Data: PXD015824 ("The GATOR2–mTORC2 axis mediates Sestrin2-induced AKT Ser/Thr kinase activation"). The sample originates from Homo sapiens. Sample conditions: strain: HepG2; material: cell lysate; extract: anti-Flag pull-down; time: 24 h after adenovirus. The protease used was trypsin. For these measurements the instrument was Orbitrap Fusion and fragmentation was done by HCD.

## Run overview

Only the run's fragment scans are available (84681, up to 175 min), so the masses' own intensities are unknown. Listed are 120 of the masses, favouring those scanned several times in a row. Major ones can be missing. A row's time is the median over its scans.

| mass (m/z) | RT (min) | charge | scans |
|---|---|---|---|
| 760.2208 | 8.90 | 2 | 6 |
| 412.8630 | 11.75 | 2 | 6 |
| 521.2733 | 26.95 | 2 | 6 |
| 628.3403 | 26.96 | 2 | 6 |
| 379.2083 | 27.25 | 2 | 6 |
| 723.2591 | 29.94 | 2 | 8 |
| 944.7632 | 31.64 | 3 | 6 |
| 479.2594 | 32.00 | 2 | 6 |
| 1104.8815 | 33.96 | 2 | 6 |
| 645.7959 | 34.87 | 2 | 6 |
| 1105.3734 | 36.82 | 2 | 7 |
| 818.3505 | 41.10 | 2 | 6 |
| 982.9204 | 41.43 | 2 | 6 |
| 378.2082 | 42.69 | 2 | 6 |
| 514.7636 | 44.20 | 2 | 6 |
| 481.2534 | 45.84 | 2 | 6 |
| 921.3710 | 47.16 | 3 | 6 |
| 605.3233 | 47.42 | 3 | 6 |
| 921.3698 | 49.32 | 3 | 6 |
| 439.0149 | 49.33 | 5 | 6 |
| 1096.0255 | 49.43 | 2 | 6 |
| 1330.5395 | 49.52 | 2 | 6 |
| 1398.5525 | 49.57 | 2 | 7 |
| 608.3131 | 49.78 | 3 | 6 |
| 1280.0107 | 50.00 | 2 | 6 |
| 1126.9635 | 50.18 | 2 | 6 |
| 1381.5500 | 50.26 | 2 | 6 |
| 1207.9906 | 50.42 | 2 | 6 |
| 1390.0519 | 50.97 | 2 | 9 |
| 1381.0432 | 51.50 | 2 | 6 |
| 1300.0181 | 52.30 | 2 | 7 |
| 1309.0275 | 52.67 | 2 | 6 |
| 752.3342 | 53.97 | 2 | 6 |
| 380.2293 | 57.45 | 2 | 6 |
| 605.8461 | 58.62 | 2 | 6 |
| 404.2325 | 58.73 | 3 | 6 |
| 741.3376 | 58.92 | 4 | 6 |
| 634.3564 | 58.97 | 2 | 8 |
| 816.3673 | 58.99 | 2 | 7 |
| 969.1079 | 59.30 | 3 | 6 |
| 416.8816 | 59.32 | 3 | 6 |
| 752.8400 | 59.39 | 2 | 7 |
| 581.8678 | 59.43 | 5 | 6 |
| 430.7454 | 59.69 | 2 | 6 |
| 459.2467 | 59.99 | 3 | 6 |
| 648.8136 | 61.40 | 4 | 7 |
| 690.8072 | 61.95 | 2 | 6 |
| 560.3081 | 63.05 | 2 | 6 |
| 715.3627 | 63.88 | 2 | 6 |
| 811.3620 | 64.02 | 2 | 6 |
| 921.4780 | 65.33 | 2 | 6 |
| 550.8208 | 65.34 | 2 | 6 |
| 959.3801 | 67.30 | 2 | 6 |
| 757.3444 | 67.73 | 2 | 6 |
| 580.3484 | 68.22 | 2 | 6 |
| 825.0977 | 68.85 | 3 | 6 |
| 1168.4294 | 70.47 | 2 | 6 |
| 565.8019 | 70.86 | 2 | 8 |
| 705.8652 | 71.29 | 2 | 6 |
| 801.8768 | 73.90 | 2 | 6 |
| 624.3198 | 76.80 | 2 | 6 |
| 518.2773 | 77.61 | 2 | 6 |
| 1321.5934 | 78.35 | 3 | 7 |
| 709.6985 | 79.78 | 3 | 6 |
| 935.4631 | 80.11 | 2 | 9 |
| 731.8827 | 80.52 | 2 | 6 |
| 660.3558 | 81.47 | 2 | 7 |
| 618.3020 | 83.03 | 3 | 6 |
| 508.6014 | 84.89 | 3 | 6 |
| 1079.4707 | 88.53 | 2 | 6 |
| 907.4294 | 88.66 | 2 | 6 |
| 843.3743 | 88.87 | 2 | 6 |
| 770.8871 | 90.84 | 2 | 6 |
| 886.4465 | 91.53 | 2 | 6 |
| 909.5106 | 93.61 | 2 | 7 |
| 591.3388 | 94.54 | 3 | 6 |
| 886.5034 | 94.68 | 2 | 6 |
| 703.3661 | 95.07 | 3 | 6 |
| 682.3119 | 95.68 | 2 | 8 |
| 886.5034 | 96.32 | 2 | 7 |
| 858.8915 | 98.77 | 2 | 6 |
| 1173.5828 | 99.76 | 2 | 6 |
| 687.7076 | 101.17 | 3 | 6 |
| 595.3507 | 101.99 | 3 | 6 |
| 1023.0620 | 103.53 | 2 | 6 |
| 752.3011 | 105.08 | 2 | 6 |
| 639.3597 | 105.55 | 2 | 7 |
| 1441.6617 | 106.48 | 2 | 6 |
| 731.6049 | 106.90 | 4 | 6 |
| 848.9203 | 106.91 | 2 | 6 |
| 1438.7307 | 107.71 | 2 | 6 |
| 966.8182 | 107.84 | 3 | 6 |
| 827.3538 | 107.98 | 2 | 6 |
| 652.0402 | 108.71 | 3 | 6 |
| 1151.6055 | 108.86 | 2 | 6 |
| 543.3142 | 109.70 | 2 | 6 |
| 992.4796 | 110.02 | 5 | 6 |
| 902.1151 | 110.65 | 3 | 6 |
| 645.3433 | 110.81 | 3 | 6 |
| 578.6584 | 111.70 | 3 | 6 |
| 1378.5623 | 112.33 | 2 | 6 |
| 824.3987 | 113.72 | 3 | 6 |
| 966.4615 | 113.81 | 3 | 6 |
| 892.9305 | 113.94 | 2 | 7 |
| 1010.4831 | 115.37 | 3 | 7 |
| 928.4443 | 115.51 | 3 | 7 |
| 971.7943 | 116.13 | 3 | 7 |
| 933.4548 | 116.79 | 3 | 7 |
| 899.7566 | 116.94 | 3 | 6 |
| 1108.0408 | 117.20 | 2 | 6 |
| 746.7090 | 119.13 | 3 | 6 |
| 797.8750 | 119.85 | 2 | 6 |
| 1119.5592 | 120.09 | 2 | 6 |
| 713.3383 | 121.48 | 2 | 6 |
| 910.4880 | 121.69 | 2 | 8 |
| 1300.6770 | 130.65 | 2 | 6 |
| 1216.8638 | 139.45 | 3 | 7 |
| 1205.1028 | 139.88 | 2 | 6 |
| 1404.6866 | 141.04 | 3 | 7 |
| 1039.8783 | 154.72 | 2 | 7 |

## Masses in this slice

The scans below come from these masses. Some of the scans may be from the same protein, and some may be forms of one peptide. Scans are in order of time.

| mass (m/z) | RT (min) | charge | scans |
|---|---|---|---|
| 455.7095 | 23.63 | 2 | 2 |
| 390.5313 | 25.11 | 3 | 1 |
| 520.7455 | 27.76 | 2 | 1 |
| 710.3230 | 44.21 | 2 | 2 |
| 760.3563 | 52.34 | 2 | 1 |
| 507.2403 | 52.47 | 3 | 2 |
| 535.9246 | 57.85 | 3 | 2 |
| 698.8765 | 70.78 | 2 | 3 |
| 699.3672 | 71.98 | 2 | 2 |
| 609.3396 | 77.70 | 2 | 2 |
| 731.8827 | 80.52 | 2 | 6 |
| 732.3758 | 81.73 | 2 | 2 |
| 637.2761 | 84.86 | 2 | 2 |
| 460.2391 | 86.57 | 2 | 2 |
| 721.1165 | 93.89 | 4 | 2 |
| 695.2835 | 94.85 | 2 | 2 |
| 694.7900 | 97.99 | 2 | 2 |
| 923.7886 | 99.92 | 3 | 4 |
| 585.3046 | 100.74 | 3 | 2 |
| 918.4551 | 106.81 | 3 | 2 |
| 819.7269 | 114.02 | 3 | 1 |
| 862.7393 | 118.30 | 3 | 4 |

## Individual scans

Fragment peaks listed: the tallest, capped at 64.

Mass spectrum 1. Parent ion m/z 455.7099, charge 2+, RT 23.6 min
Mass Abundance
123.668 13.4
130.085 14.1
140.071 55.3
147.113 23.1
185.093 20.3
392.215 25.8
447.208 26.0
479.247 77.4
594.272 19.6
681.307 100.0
Peptide: QTSDSSSAK
Conf.: almost certain, 99%
Assignments: y1+ 147.113, y4+ 392.215, y5+ 479.247, y6+ 594.272, y7+ 681.307, y1-NH3+ 130.085

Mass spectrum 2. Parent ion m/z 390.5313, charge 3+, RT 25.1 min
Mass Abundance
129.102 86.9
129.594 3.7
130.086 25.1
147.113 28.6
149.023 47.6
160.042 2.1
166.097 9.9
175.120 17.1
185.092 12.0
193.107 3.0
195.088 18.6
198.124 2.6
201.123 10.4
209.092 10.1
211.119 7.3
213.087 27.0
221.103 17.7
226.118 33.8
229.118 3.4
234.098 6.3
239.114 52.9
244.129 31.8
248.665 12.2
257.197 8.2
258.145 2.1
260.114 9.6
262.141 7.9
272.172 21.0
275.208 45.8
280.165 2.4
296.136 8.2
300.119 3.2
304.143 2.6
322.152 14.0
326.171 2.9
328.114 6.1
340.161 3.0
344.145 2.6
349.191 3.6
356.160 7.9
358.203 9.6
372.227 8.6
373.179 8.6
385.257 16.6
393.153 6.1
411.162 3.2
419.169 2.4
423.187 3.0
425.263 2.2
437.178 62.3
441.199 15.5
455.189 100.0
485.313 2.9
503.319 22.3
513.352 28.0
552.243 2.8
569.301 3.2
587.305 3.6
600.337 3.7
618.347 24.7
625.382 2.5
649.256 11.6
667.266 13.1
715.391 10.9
Peptide: HTTDPDIDKK
Conf.: almost certain, 99%
Assignments: y1+ 147.113, y2+ 275.208, y4+ 503.319, y5+ 618.347, y6++ 358.203, b2+ 239.114, b3+ 340.161, b4+ 455.189, b5+ 552.243, b6+ 667.266, y1-H2O+ 129.102, y1-NH3+ 130.086, y2-H2O+ 257.197, y2-NH3++ 129.594, y3-H2O+ 372.227, y4-H2O+ 485.313, y5-H2O+ 600.337, b2-H2O+ 221.103, b3-H2O+ 322.152, b4-H2O+ 437.178, b6-H2O+ 649.256, a2+ 211.119, internal DP-CO 185.092, internal DI-CO 201.123, internal DP 213.087, internal DI 229.118, internal DK 244.129, internal PDI 326.171, internal DPD 328.114, internal DID 344.145, internal DPDI 441.199

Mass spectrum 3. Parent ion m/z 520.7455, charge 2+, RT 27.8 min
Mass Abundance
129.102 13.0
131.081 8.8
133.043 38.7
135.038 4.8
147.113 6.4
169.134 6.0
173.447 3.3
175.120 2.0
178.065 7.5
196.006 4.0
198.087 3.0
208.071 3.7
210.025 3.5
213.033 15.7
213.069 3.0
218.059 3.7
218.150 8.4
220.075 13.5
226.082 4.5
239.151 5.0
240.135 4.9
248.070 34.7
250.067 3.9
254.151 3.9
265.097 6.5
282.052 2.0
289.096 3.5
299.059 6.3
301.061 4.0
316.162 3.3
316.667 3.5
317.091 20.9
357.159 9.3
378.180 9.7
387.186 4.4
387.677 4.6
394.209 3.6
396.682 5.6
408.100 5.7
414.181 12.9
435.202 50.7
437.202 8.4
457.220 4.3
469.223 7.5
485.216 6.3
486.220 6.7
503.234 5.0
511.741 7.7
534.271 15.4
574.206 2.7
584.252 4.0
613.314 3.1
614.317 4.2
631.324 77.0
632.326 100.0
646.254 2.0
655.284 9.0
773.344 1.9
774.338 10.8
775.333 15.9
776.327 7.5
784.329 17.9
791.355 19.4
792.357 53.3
Peptide: QKEADMYR
Conf.: highly likely, 90%
Assignments: y1+ 175.120, y3+ 469.223, y4+ 584.252, y5+ 655.284, y6+ 784.329, b2-H2O+ 239.151, b2-NH3+ 240.135, parent-H2O++ 511.741

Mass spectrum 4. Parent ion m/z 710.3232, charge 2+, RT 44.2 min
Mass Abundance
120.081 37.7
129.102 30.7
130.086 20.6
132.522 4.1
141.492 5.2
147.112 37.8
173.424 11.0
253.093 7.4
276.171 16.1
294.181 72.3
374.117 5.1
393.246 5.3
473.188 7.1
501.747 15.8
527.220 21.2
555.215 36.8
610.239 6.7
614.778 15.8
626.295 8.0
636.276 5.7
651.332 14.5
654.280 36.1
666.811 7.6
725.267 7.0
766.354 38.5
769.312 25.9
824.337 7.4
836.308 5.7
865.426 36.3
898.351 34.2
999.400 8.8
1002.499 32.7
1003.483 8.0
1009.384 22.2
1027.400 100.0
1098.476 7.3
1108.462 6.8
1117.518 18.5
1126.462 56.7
Peptide: SSQDHVDEEVFK
Conf.: almost certain, 99%
Assignments: y1+ 147.112, y2+ 294.181, y3+ 393.246, y5+ 651.332, y6+ 766.354, y7+ 865.426, y8+ 1002.499, y8++ 501.747, y9+ 1117.518, y11++ 666.811, b5+ 555.215, b6+ 654.280, b7+ 769.312, b8+ 898.351, b9+ 1027.400, b10+ 1126.462, y1-H2O+ 129.102, y1-NH3+ 130.086, y2-H2O+ 276.171, y10-NH3++ 614.778, b6-H2O+ 636.276, b9-H2O+ 1009.384, b10-H2O+ 1108.462, a5+ 527.220, a9+ 999.400, internal DH 253.093, internal DEE 374.117, internal VDEE 473.188, imm. F 120.081

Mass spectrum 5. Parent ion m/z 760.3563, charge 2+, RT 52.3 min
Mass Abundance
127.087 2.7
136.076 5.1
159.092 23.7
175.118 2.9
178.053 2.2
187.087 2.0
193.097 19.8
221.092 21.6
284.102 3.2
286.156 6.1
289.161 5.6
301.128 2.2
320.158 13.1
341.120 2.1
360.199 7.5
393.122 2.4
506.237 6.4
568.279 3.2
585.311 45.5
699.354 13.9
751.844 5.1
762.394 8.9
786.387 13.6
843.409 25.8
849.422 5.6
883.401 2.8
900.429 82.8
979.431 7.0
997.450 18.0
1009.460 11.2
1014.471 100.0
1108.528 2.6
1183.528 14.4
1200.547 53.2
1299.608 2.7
Peptide: GYVWNGGSNPQANR
Conf.: almost certain, 99%
Assignments: y1+ 175.118, y2+ 289.161, y3+ 360.199, y5+ 585.311, y6+ 699.354, y7+ 786.387, y8+ 843.409, y9+ 900.429, y10+ 1014.471, y11+ 1200.547, y12+ 1299.608, b2+ 221.092, b3+ 320.158, b4+ 506.237, y5-NH3+ 568.279, y9-NH3+ 883.401, y10-NH3+ 997.450, y11-NH3+ 1183.528, a2+ 193.097, parent-NH3++ 751.844, internal VW 286.156, internal WN 301.128, imm. Y 136.076, imm. W 159.092

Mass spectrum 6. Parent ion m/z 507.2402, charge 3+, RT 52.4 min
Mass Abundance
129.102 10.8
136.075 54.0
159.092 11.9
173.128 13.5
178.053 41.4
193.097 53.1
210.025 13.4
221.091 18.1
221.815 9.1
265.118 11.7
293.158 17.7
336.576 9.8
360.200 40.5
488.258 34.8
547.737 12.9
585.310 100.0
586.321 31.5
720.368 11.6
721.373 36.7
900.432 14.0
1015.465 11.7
The same neutral mass as scan 5, in a different charge state and at about the same time. Shared peaks include that scan's b2+, y3+, y5+ and y9+.
Peptide: GYVWNGGSNPQANR
Conf.: highly likely, 90%
Assignments: y3+ 360.200, y4+ 488.258, y5+ 585.310, y5++ 293.158, y9+ 900.432, b2+ 221.091, a2+ 193.097, imm. Y 136.075, imm. W 159.092

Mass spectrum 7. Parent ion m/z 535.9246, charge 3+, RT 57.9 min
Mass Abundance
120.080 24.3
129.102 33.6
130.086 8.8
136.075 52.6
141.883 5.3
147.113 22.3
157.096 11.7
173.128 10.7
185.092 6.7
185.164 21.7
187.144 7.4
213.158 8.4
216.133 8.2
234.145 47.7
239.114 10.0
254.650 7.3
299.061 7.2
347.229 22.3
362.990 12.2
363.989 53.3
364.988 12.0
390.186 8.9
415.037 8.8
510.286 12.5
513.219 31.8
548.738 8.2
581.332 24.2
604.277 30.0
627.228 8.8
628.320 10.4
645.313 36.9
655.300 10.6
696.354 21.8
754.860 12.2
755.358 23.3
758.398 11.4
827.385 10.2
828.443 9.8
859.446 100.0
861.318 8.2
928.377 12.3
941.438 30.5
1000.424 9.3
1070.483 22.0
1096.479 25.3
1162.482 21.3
Peptide: PSITHENMDAYLSK
Conf.: almost certain, 99%
Assignments: y1+ 147.113, y2+ 234.145, y3+ 347.229, y4+ 510.286, y5+ 581.332, y6+ 696.354, y7+ 827.385, y8+ 941.438, y9+ 1070.483, y10++ 604.277, y13++ 754.860, b2+ 185.092, b7++ 390.186, b9++ 513.219, b10+ 1096.479, b10++ 548.738, y1-H2O+ 129.102, y1-NH3+ 130.086, y2-H2O+ 216.133, a2+ 157.096, internal TH 239.114, imm. Y 136.075

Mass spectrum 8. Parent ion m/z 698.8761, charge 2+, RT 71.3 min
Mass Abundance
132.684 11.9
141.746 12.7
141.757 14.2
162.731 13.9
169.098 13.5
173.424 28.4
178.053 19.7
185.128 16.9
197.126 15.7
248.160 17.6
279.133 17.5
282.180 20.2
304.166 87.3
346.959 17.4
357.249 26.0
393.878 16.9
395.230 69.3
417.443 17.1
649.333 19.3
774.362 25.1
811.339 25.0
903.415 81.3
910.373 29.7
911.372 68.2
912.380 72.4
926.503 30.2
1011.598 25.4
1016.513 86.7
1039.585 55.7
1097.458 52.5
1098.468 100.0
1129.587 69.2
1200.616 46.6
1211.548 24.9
Peptide: VPALLENQVEER
Conf.: almost certain, 99%
Assignments: y2+ 304.166, y6+ 774.362, y7+ 903.415, y8+ 1016.513, y9+ 1129.587, y10+ 1200.616, y11++ 649.333, b2+ 197.126, internal PAL 282.180

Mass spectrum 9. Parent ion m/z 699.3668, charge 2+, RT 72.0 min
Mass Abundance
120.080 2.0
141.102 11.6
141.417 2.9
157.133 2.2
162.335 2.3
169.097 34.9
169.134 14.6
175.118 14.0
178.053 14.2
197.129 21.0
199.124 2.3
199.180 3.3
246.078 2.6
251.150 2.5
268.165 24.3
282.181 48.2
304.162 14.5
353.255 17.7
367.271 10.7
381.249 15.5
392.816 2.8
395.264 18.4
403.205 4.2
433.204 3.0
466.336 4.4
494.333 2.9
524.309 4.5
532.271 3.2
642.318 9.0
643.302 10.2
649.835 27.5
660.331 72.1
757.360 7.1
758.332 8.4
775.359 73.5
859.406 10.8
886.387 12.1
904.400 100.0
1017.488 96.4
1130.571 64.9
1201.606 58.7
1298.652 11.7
Against scan 8, the neutral mass is about 0.98 Da heavier. Shared peaks include scan 8's b2+ and y2+. Shifted by that mass: that scan's y6+ to 775.359, y7+ to 904.400, y8+ to 1017.488, y9+ to 1130.571, y10+ to 1201.606.
Peptide: VPALLEN[Deamidated]QVEER
Conf.: almost certain, 99%
Assignments: y1+ 175.118, y2+ 304.162, y3+ 433.204, y4+ 532.271, y5+ 660.331, y6+ 775.359, y7+ 904.400, y8+ 1017.488, y9+ 1130.571, y10+ 1201.606, y11+ 1298.652, y11++ 649.835, b2+ 197.129, b3+ 268.165, b4+ 381.249, b5+ 494.333, y5-H2O+ 642.318, y5-NH3+ 643.302, y6-NH3+ 758.332, y7-H2O+ 886.387, a2+ 169.134, a4+ 353.255, a5+ 466.336, internal PA-CO 141.102, internal PA 169.097, internal PAL 282.181, internal PALL 395.264, internal PALLE 524.309

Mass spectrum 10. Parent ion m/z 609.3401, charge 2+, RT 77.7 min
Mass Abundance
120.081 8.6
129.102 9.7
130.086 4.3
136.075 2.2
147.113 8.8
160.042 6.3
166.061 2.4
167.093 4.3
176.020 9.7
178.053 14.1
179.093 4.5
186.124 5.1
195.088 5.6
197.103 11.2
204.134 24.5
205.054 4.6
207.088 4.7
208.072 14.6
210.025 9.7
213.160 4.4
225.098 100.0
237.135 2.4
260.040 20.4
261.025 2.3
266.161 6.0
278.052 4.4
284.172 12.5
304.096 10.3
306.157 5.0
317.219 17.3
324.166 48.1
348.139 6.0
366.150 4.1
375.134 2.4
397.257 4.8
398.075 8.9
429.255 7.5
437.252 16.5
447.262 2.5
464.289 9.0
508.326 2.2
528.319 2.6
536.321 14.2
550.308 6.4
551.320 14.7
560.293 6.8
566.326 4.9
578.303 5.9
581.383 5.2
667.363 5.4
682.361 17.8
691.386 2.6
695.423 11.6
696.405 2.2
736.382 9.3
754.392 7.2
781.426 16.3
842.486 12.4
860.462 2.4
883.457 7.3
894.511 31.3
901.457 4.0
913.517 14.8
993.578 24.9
Peptide: SHVLVMSFIGK
Conf.: almost certain, 99%
Assignments: y1+ 147.113, y2+ 204.134, y3+ 317.219, y4+ 464.289, y5+ 551.320, y6+ 682.361, y7+ 781.426, y8+ 894.511, y9+ 993.578, b2+ 225.098, b3+ 324.166, b4+ 437.252, b5+ 536.321, b6+ 667.363, b7+ 754.392, b8+ 901.457, y1-H2O+ 129.102, y1-NH3+ 130.086, y2-H2O+ 186.124, y4-NH3+ 447.262, b2-H2O+ 207.088, b3-H2O+ 306.157, b7-H2O+ 736.382, b8-H2O+ 883.457, a2+ 197.103, a5+ 508.326, internal VL 213.160, internal HV 237.135, internal MSF-H2O 348.139, internal MSF 366.150, imm. F 120.081

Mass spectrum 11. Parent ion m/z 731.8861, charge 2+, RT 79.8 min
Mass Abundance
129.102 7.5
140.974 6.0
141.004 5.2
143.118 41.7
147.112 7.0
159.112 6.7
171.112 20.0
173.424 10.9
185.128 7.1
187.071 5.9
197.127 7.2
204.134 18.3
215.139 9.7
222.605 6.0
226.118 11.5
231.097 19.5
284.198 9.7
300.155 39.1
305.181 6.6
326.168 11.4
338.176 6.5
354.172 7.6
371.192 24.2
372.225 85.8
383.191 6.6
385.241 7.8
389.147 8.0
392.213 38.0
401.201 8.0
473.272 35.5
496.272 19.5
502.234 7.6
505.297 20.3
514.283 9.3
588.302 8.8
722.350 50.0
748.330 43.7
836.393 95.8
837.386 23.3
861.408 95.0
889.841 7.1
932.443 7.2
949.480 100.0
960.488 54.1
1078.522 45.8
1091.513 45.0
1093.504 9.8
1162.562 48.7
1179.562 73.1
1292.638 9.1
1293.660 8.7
Peptide: GIITEINGC[Carbamidomethyl]ISTGK
Conf.: almost certain, 99%
Assignments: y1+ 147.112, y2+ 204.134, y3+ 305.181, y4+ 392.213, y5+ 505.297, y7+ 722.350, y8+ 836.393, y9+ 949.480, y10+ 1078.522, y11+ 1179.562, y12+ 1292.638, b2+ 171.112, b3+ 284.198, b4+ 385.241, b5+ 514.283, y1-H2O+ 129.102, y9-NH3+ 932.443, b5-H2O+ 496.272, a2+ 143.118, internal IT-H2O 197.127, internal IT 215.139, internal TE 231.097

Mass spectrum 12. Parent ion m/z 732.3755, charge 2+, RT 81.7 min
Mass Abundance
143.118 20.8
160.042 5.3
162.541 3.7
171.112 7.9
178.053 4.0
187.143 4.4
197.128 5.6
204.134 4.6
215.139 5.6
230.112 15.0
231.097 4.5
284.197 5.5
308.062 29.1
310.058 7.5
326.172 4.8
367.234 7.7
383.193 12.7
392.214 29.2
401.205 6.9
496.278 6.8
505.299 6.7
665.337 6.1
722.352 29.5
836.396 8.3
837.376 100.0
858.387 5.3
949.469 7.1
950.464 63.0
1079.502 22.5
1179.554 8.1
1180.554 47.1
Compared with scan 11, this peptide measures about 0.98 Da heavier. The peaks in common include that scan's b2+, b3+, y2+, y4+, y5+ and y7+. Moved by the same mass: that scan's y8+ to 837.376, y9+ to 950.464, y10+ to 1079.502, y11+ to 1180.554.
Peptide: GIITEIN[Deamidated]GC[Carbamidomethyl]ISTGK
Conf.: almost certain, 99%
Assignments: y2+ 204.134, y4+ 392.214, y5+ 505.299, y7+ 722.352, y8+ 837.376, y9+ 950.464, y10+ 1079.502, y11+ 1180.554, b2+ 171.112, b3+ 284.197, b4-H2O+ 367.234, b5-H2O+ 496.278, a2+ 143.118, internal IT-CO 187.143, internal IT-H2O 197.128, internal IT 215.139, internal TE 231.097

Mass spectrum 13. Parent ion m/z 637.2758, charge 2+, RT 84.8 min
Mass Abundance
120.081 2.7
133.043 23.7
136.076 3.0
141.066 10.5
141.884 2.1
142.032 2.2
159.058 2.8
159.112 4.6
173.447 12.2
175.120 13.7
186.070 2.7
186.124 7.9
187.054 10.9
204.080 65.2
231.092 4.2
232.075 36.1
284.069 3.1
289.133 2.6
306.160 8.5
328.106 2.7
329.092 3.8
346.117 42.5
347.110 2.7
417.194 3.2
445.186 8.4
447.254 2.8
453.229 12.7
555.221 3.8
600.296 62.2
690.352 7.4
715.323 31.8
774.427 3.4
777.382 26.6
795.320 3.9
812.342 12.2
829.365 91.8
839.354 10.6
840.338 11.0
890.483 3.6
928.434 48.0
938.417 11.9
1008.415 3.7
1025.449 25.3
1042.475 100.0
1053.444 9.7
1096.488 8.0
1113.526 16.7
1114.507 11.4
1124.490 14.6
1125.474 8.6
Peptide: C[Carbamidomethyl]ANVNDFFMR
Conf.: almost certain, 99%
Assignments: y1+ 175.120, y2+ 306.160, y3+ 453.229, y4+ 600.296, y5+ 715.323, y6+ 829.365, y7+ 928.434, y8+ 1042.475, b2+ 232.075, b3+ 346.117, b4+ 445.186, y2-NH3+ 289.133, y6-NH3+ 812.342, y8-NH3+ 1025.449, y9-NH3+ 1096.488, b3-H2O+ 328.106, b3-NH3+ 329.092, a1+ 133.043, a2+ 204.080, a4+ 417.194, imm. F 120.081

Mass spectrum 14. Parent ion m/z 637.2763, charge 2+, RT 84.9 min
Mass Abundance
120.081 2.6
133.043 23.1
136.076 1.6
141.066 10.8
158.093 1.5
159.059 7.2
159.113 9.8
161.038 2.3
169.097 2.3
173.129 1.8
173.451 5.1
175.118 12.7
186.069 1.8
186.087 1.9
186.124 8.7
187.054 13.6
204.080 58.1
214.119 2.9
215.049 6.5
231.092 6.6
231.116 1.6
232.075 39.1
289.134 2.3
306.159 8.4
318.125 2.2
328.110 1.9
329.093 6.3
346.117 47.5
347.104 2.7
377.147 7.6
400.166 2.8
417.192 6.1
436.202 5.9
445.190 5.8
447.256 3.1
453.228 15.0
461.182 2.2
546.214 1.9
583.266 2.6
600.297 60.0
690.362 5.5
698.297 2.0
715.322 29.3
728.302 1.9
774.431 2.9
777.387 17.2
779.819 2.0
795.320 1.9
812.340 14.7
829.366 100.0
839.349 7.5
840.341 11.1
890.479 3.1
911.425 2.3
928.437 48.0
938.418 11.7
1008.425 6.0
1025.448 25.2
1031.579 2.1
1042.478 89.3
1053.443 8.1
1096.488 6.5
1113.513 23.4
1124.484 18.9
Same precursor as scan 13 and at about the same time. The peaks in common include that scan's y1+, y2+, y3+, y4+, y5+, y6+, y7+ and y8+.
Peptide: C[Carbamidomethyl]ANVNDFFMR
Conf.: almost certain, 99%
Assignments: y1+ 175.118, y2+ 306.159, y3+ 453.228, y4+ 600.297, y5+ 715.322, y6+ 829.366, y7+ 928.437, y8+ 1042.478, y9+ 1113.513, b2+ 232.075, b3+ 346.117, b4+ 445.190, y1-NH3+ 158.093, y2-NH3+ 289.134, y3-NH3+ 436.202, y4-NH3+ 583.266, y5-NH3+ 698.297, y6-NH3+ 812.340, y8-NH3+ 1025.448, y9-NH3+ 1096.488, b3-H2O+ 328.110, b3-NH3+ 329.093, a1+ 133.043, a2+ 204.080, a3+ 318.125, a4+ 417.192, internal AN 186.087, internal NV-CO 186.124, internal NV 214.119, internal NDF 377.147, imm. F 120.081

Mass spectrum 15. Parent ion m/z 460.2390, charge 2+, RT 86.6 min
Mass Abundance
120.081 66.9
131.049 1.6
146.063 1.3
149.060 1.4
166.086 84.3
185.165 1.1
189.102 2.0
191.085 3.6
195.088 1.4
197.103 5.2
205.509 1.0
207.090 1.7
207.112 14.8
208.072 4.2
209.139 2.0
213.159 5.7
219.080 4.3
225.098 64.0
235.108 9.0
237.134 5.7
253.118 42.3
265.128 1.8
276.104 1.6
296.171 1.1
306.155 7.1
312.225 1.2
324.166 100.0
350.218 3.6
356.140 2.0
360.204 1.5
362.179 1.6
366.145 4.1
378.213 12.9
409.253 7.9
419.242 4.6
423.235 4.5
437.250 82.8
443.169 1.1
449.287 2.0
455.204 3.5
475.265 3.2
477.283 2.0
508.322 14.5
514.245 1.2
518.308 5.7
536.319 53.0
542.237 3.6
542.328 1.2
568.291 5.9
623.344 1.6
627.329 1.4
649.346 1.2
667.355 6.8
Relative to scan 10, the neutral mass is about 298.20 Da lighter. The peaks in common include scan 10's b2+, b3+, b4+, b5+ and b6+. Moved by the same mass: scan 10's y4+ to 166.086 (y1+ here), y5+ to 253.118 (y2+ here).
Peptide: SHVLVMSF
Conf.: almost certain, 99%
Assignments: y1+ 166.086, y2+ 253.118, b2+ 225.098, b3+ 324.166, b4+ 437.250, b5+ 536.319, b6+ 667.355, y2-H2O+ 235.108, y3-H2O+ 366.145, b2-H2O+ 207.090, b3-H2O+ 306.155, b4-H2O+ 419.242, b5-H2O+ 518.308, b6-H2O+ 649.346, a2+ 197.103, a3+ 296.171, a4+ 409.253, a5+ 508.322, internal VL-CO 185.165, internal MS-CO 191.085, internal HV-CO 209.139, internal VL 213.159, internal MS 219.080, internal HV 237.134, internal VLV 312.225, internal HVL 350.218, internal HVLV 449.287, imm. F 120.081

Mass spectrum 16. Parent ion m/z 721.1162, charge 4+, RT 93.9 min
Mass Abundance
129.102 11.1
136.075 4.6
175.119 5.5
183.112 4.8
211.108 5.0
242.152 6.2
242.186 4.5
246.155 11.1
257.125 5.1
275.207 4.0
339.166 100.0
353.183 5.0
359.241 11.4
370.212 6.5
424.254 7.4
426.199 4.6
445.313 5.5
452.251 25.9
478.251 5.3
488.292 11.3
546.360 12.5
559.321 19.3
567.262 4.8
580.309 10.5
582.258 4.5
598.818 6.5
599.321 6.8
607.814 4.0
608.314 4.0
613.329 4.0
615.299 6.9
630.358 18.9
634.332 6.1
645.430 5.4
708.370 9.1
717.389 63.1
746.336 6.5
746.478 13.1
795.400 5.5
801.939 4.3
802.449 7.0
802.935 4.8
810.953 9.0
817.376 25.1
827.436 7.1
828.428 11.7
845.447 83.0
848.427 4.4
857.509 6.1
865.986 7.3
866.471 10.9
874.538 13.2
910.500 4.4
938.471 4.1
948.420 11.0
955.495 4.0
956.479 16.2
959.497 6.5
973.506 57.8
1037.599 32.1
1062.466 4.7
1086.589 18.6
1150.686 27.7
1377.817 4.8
Peptide: LKEEDMAMNAQQDNILYQTVTGLKK
Conf.: almost certain, 99%
Assignments: y2+ 275.207, y4+ 445.313, y5+ 546.360, y6+ 645.430, y7+ 746.478, y8+ 874.538, y9+ 1037.599, y10+ 1150.686, y12+ 1377.817, y14++ 810.953, y16++ 910.500, b2+ 242.186, b5+ 615.299, b6+ 746.336, b7+ 817.376, b8+ 948.420, b9+ 1062.466, y1-H2O+ 129.102, y8-NH3+ 857.509, y14-H2O++ 801.939, y15-H2O++ 865.986, y15-NH3++ 866.471, imm. Y 136.075

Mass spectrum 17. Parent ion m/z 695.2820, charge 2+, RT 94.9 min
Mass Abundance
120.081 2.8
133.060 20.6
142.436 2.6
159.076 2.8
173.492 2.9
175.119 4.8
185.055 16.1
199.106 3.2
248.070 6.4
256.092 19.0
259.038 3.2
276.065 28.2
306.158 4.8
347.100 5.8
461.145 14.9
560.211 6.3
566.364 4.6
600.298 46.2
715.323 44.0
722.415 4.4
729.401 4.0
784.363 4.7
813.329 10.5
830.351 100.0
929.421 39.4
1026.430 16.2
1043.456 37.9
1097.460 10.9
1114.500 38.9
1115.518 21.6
Relative to scan 14, the neutral mass is about 116.01 Da heavier. Recurring here: that scan's y1+, y2+, y4+ and y5+.
Peptide: DC[Carbamidomethyl]ANVN[Deamidated]DFFMR
Conf.: almost certain, 99%
Assignments: y1+ 175.119, y2+ 306.158, y4+ 600.298, y5+ 715.323, y6+ 830.351, y7+ 929.421, y8+ 1043.456, y9+ 1114.500, b2+ 276.065, b3+ 347.100, b4+ 461.145, b5+ 560.211, y6-NH3+ 813.329, y8-NH3+ 1026.430, y9-NH3+ 1097.460, a2+ 248.070, imm. F 120.081

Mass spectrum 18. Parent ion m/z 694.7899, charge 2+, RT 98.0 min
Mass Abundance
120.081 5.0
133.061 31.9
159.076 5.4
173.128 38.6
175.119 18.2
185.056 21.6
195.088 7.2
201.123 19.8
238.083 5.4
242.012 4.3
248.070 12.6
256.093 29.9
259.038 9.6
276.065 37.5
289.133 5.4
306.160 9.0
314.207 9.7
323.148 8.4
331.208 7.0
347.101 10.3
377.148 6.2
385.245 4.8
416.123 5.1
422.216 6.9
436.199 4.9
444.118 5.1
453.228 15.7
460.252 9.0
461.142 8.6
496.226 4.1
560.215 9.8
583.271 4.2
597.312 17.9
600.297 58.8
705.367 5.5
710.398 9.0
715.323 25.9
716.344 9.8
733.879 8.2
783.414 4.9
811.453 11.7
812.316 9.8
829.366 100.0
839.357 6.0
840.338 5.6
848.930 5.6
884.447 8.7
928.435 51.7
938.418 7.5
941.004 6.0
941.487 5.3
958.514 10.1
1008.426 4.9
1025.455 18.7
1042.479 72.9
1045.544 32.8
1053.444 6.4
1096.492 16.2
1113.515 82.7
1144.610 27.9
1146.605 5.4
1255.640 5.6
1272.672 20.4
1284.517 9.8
Against scan 17, this peptide measures about 0.98 Da lighter. The peaks in common include scan 17's b2+, b3+, b4+, b5+, y1+, y2+, y4+ and y5+. Shifted by that mass: scan 17's y6+ to 829.366, y7+ to 928.435, y8+ to 1042.479, y9+ to 1113.515.
Peptide: DC[Carbamidomethyl]ANVNDFFMR
Conf.: almost certain, 99%
Assignments: y1+ 175.119, y2+ 306.160, y3+ 453.228, y4+ 600.297, y5+ 715.323, y6+ 829.366, y7+ 928.435, y8+ 1042.479, y9+ 1113.515, b2+ 276.065, b3+ 347.101, b4+ 461.142, b5+ 560.215, y2-NH3+ 289.133, y3-NH3+ 436.199, y4-NH3+ 583.271, y8-NH3+ 1025.455, y9-NH3+ 1096.492, b4-NH3+ 444.118, a2+ 248.070, internal NDF 377.148, imm. F 120.081
Probably co-isolated: SLLAMVGHQVSFTLHEGVR, charge 3, m/z 694.37; its peaks: b2+ 201.123, b3+ 314.207, y3+ 331.208, b4+ 385.245, y4+ 460.252, y5+ 597.312, y6+ 710.398, y8+ 958.514, y9+ 1045.544, y10+ 1144.610, y11+ 1272.672

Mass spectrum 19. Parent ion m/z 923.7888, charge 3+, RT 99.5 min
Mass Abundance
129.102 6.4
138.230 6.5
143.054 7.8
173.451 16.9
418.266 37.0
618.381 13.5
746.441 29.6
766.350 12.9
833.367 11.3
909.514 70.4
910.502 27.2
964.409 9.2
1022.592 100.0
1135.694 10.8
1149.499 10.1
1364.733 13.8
Peptide: LKEEDM[Oxidation]AMNAQQDNILYQTVTGLK
Conf.: more likely than not, 80%
Lower-ranked matches: LKEEDMAM[Oxidation]NAQQDNILYQTVTGLK (less likely, 5%)
Assignments, taking the likeliest candidate: y4+ 418.266, y6+ 618.381, y7+ 746.441, y8+ 909.514, y9+ 1022.592, y10+ 1135.694, y12+ 1364.733, b7+ 833.367, b8+ 964.409, b10+ 1149.499, y1-H2O+ 129.102

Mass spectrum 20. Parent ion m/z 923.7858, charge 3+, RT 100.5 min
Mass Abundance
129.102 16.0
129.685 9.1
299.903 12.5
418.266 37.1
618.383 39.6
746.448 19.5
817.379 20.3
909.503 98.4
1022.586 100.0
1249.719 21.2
Peptide: LKEEDMAM[Oxidation]NAQQDNILYQTVTGLK
Conf.: highly likely, 85%
Assignments: y4+ 418.266, y6+ 618.383, y7+ 746.448, y8+ 909.503, y9+ 1022.586, y11+ 1249.719, b7+ 817.379, y1-H2O+ 129.102

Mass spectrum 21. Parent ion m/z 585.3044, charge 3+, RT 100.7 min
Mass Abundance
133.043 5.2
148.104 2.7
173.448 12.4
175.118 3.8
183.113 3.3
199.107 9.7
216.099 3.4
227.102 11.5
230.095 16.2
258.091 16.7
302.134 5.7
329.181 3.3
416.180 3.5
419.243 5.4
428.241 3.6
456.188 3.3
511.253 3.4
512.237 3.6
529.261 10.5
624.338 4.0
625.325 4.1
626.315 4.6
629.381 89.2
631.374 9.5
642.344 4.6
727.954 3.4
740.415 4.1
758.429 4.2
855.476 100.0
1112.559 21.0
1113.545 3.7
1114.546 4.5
Peptide: LNTAEIPC[Carbamidomethyl]PEPIMLR
Conf.: almost certain, 99%
Assignments: y1+ 175.118, y3+ 419.243, y5+ 629.381, y6+ 758.429, y7+ 855.476, y7++ 428.241, y9+ 1112.559, b3+ 329.181, b5+ 529.261, b6+ 642.344, y6-H2O+ 740.415, b5-H2O+ 511.253, b5-NH3+ 512.237, b6-H2O+ 624.338, b6-NH3+ 625.325, internal PE-CO 199.107, internal NT 216.099, internal PE 227.102, internal PC[Carbamidomethyl]-CO 230.095, internal PC[Carbamidomethyl] 258.091, internal TAE 302.134, internal NTAE 416.180, imm. C(cam) 133.043

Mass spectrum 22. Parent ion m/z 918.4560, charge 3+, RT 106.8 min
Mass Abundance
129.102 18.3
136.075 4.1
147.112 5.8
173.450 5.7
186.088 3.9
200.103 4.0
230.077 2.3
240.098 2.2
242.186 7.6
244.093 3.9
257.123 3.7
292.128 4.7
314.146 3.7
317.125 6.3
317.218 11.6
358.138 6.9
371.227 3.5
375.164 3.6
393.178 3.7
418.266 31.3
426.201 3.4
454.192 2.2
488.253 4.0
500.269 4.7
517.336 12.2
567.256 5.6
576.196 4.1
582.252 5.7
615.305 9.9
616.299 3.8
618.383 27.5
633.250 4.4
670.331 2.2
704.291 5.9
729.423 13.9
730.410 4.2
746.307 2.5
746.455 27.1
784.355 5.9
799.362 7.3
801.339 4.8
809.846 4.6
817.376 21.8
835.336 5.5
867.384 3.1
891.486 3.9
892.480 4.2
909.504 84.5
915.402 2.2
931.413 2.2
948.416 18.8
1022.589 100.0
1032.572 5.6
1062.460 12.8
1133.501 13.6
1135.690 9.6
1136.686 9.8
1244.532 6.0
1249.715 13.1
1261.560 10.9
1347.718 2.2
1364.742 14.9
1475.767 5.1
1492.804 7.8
Compared with scan 20, the neutral mass is about 15.99 Da lighter. Shared peaks include scan 20's b7+, y4+, y6+, y8+, y9+ and y11+.
Peptide: LKEEDMAMNAQQDNILYQTVTGLK
Conf.: almost certain, 99%
Assignments: y1+ 147.112, y3+ 317.218, y4+ 418.266, y5+ 517.336, y6+ 618.383, y8+ 909.504, y9+ 1022.589, y11+ 1249.715, y12+ 1364.742, y13+ 1492.804, b2+ 242.186, b3+ 371.227, b4+ 500.269, b5+ 615.305, b7+ 817.376, b8+ 948.416, b9+ 1062.460, b10+ 1133.501, b10++ 567.256, b11+ 1261.560, b14++ 809.846, y1-H2O+ 129.102, y7-NH3+ 729.423, y8-H2O+ 891.486, y8-NH3+ 892.480, y12-NH3+ 1347.718, y13-NH3+ 1475.767, b7-H2O+ 799.362, b11-NH3+ 1244.532, b14-NH3++ 801.339, internal NA 186.088, internal AQ 200.103, internal DN 230.077, internal QD 244.093, internal QQ 257.123, internal YQ 292.128, internal NAQ 314.146, internal AMN 317.125, internal QDN 358.138, internal YQT-H2O 375.164, internal YQT 393.178, imm. Y 136.075

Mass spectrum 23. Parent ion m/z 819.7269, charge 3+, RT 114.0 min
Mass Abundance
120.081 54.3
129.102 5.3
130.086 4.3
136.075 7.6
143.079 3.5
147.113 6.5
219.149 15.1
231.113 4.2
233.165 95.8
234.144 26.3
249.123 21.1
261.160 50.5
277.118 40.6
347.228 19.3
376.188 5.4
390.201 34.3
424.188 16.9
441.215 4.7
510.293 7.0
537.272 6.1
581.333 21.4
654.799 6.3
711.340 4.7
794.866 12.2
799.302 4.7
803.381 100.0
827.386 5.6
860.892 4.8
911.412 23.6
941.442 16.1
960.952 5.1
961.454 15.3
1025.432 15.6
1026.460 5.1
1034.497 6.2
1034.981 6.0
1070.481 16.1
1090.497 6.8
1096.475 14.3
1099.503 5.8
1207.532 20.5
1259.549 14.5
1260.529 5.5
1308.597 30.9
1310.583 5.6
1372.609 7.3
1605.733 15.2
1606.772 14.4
Relative to scan 7, this peptide measures about 851.41 Da heavier. Recurring here: scan 7's y1+, y2+, y3+, y4+, y5+, y7+, y8+ and y9+.
Peptide: LFEFVTDPSITHENMDAYLSK
Conf.: almost certain, 99%
Assignments: y1+ 147.113, y2+ 234.144, y3+ 347.228, y4+ 510.293, y5+ 581.333, y7+ 827.386, y8+ 941.442, y9+ 1070.481, y10+ 1207.532, y11+ 1308.597, y11++ 654.799, y12++ 711.340, y14+ 1605.733, y14++ 803.381, y15++ 860.892, y16++ 911.412, y17++ 960.952, y18++ 1034.497, b2+ 261.160, b3+ 390.201, b4+ 537.272, y1-H2O+ 129.102, y1-NH3+ 130.086, y14-NH3++ 794.866, y19-NH3++ 1090.497, a2+ 233.165, internal FE-CO 249.123, internal FE 277.118, internal EFV 376.188, internal FEF 424.188, imm. F 120.081, imm. Y 136.075

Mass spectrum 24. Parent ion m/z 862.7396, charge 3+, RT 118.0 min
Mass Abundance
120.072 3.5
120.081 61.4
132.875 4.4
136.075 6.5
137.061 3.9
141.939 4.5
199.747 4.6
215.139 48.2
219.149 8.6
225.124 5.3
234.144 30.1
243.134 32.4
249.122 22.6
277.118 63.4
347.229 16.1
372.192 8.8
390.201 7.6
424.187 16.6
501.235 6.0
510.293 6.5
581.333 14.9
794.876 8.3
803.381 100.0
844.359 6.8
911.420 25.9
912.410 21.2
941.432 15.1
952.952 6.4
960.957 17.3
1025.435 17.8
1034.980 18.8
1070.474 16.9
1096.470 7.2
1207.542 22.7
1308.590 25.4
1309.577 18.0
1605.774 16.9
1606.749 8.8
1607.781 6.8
Against scan 23, this peptide measures about 129.04 Da heavier. The peaks in common include that scan's y5+, y8+, y9+, y10+, y11+, y14++, y16++ and y17++. Shifted by that mass: that scan's b2+ to 390.201 (b3+ here).
Peptide: ELFEFVTDPSITHENMDAYLSK
Conf.: almost certain, 99%
Assignments: y2+ 234.144, y3+ 347.229, y4+ 510.293, y5+ 581.333, y8+ 941.432, y9+ 1070.474, y10+ 1207.542, y11+ 1308.590, y14+ 1605.774, y14++ 803.381, y16++ 911.420, y17++ 960.957, b2+ 243.134, b3+ 390.201, y14-NH3++ 794.876, b2-H2O+ 225.124, b3-H2O+ 372.192, b4-H2O+ 501.235, a2+ 215.139, internal FE-CO 249.122, internal FE 277.118, internal FEF 424.187, imm. F 120.081, imm. Y 136.075

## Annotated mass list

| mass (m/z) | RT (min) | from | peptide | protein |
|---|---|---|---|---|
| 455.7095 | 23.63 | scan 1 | QTSDSSSAK | RIOK1 |
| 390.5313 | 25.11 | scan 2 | HTTDPDIDKK | RIOK1 |
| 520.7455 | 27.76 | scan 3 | QKEADMYR | RIOK1 |
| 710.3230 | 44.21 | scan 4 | SSQDHVDEEVFK | RIOK1 |
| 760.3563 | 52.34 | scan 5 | GYVWNGGSNPQANR | RIOK1 |
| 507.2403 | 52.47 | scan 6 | GYVWNGGSNPQANR | RIOK1 |
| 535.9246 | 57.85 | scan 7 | PSITHENMDAYLSK | RIOK1 |
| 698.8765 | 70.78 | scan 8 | VPALLENQVEER | RIOK1 |
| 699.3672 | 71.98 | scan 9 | VPALLEN[Deamidated]QVEER | RIOK1 |
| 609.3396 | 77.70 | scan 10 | SHVLVMSFIGK | RIOK1 |
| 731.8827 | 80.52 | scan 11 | GIITEINGC[Carbamidomethyl]ISTGK | RIOK1 |
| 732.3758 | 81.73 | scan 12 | GIITEIN[Deamidated]GC[Carbamidomethyl]ISTGK | RIOK1 |
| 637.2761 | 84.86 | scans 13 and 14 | C[Carbamidomethyl]ANVNDFFMR | RIOK1 |
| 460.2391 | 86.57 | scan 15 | SHVLVMSF | RIOK1 |
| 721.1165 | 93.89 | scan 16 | LKEEDMAMNAQQDNILYQTVTGLKK | RIOK1 |
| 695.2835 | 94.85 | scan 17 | DC[Carbamidomethyl]ANVN[Deamidated]DFFMR | RIOK1 |
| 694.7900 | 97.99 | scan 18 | DC[Carbamidomethyl]ANVNDFFMR | RIOK1 |
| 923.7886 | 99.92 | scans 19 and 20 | LKEEDMAM[Oxidation]NAQQDNILYQTVTGLK | RIOK1 |
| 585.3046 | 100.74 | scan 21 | LNTAEIPC[Carbamidomethyl]PEPIMLR | RIOK1 |
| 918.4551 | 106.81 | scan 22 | LKEEDMAMNAQQDNILYQTVTGLK | RIOK1 |
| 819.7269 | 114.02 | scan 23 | LFEFVTDPSITHENMDAYLSK | RIOK1 |
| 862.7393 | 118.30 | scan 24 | ELFEFVTDPSITHENMDAYLSK | RIOK1 |

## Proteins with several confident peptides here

- Scans 1, 2, 3, 4, 5, 6, 7, 8, 9, 10, 11, 12, 13, 14, 15, 16, 17, 18, 19, 20, 21, 22, 23 and 24: 17 peptides of Serine/threonine-protein kinase RIO1 (RIOK1, Q9BRS2). These scans cover residues 82-104, 141-148, 177-190, 257-282, 360-370, 380-401, 415-426, 450-474, 482-493 and 523-532 of its 568 residues.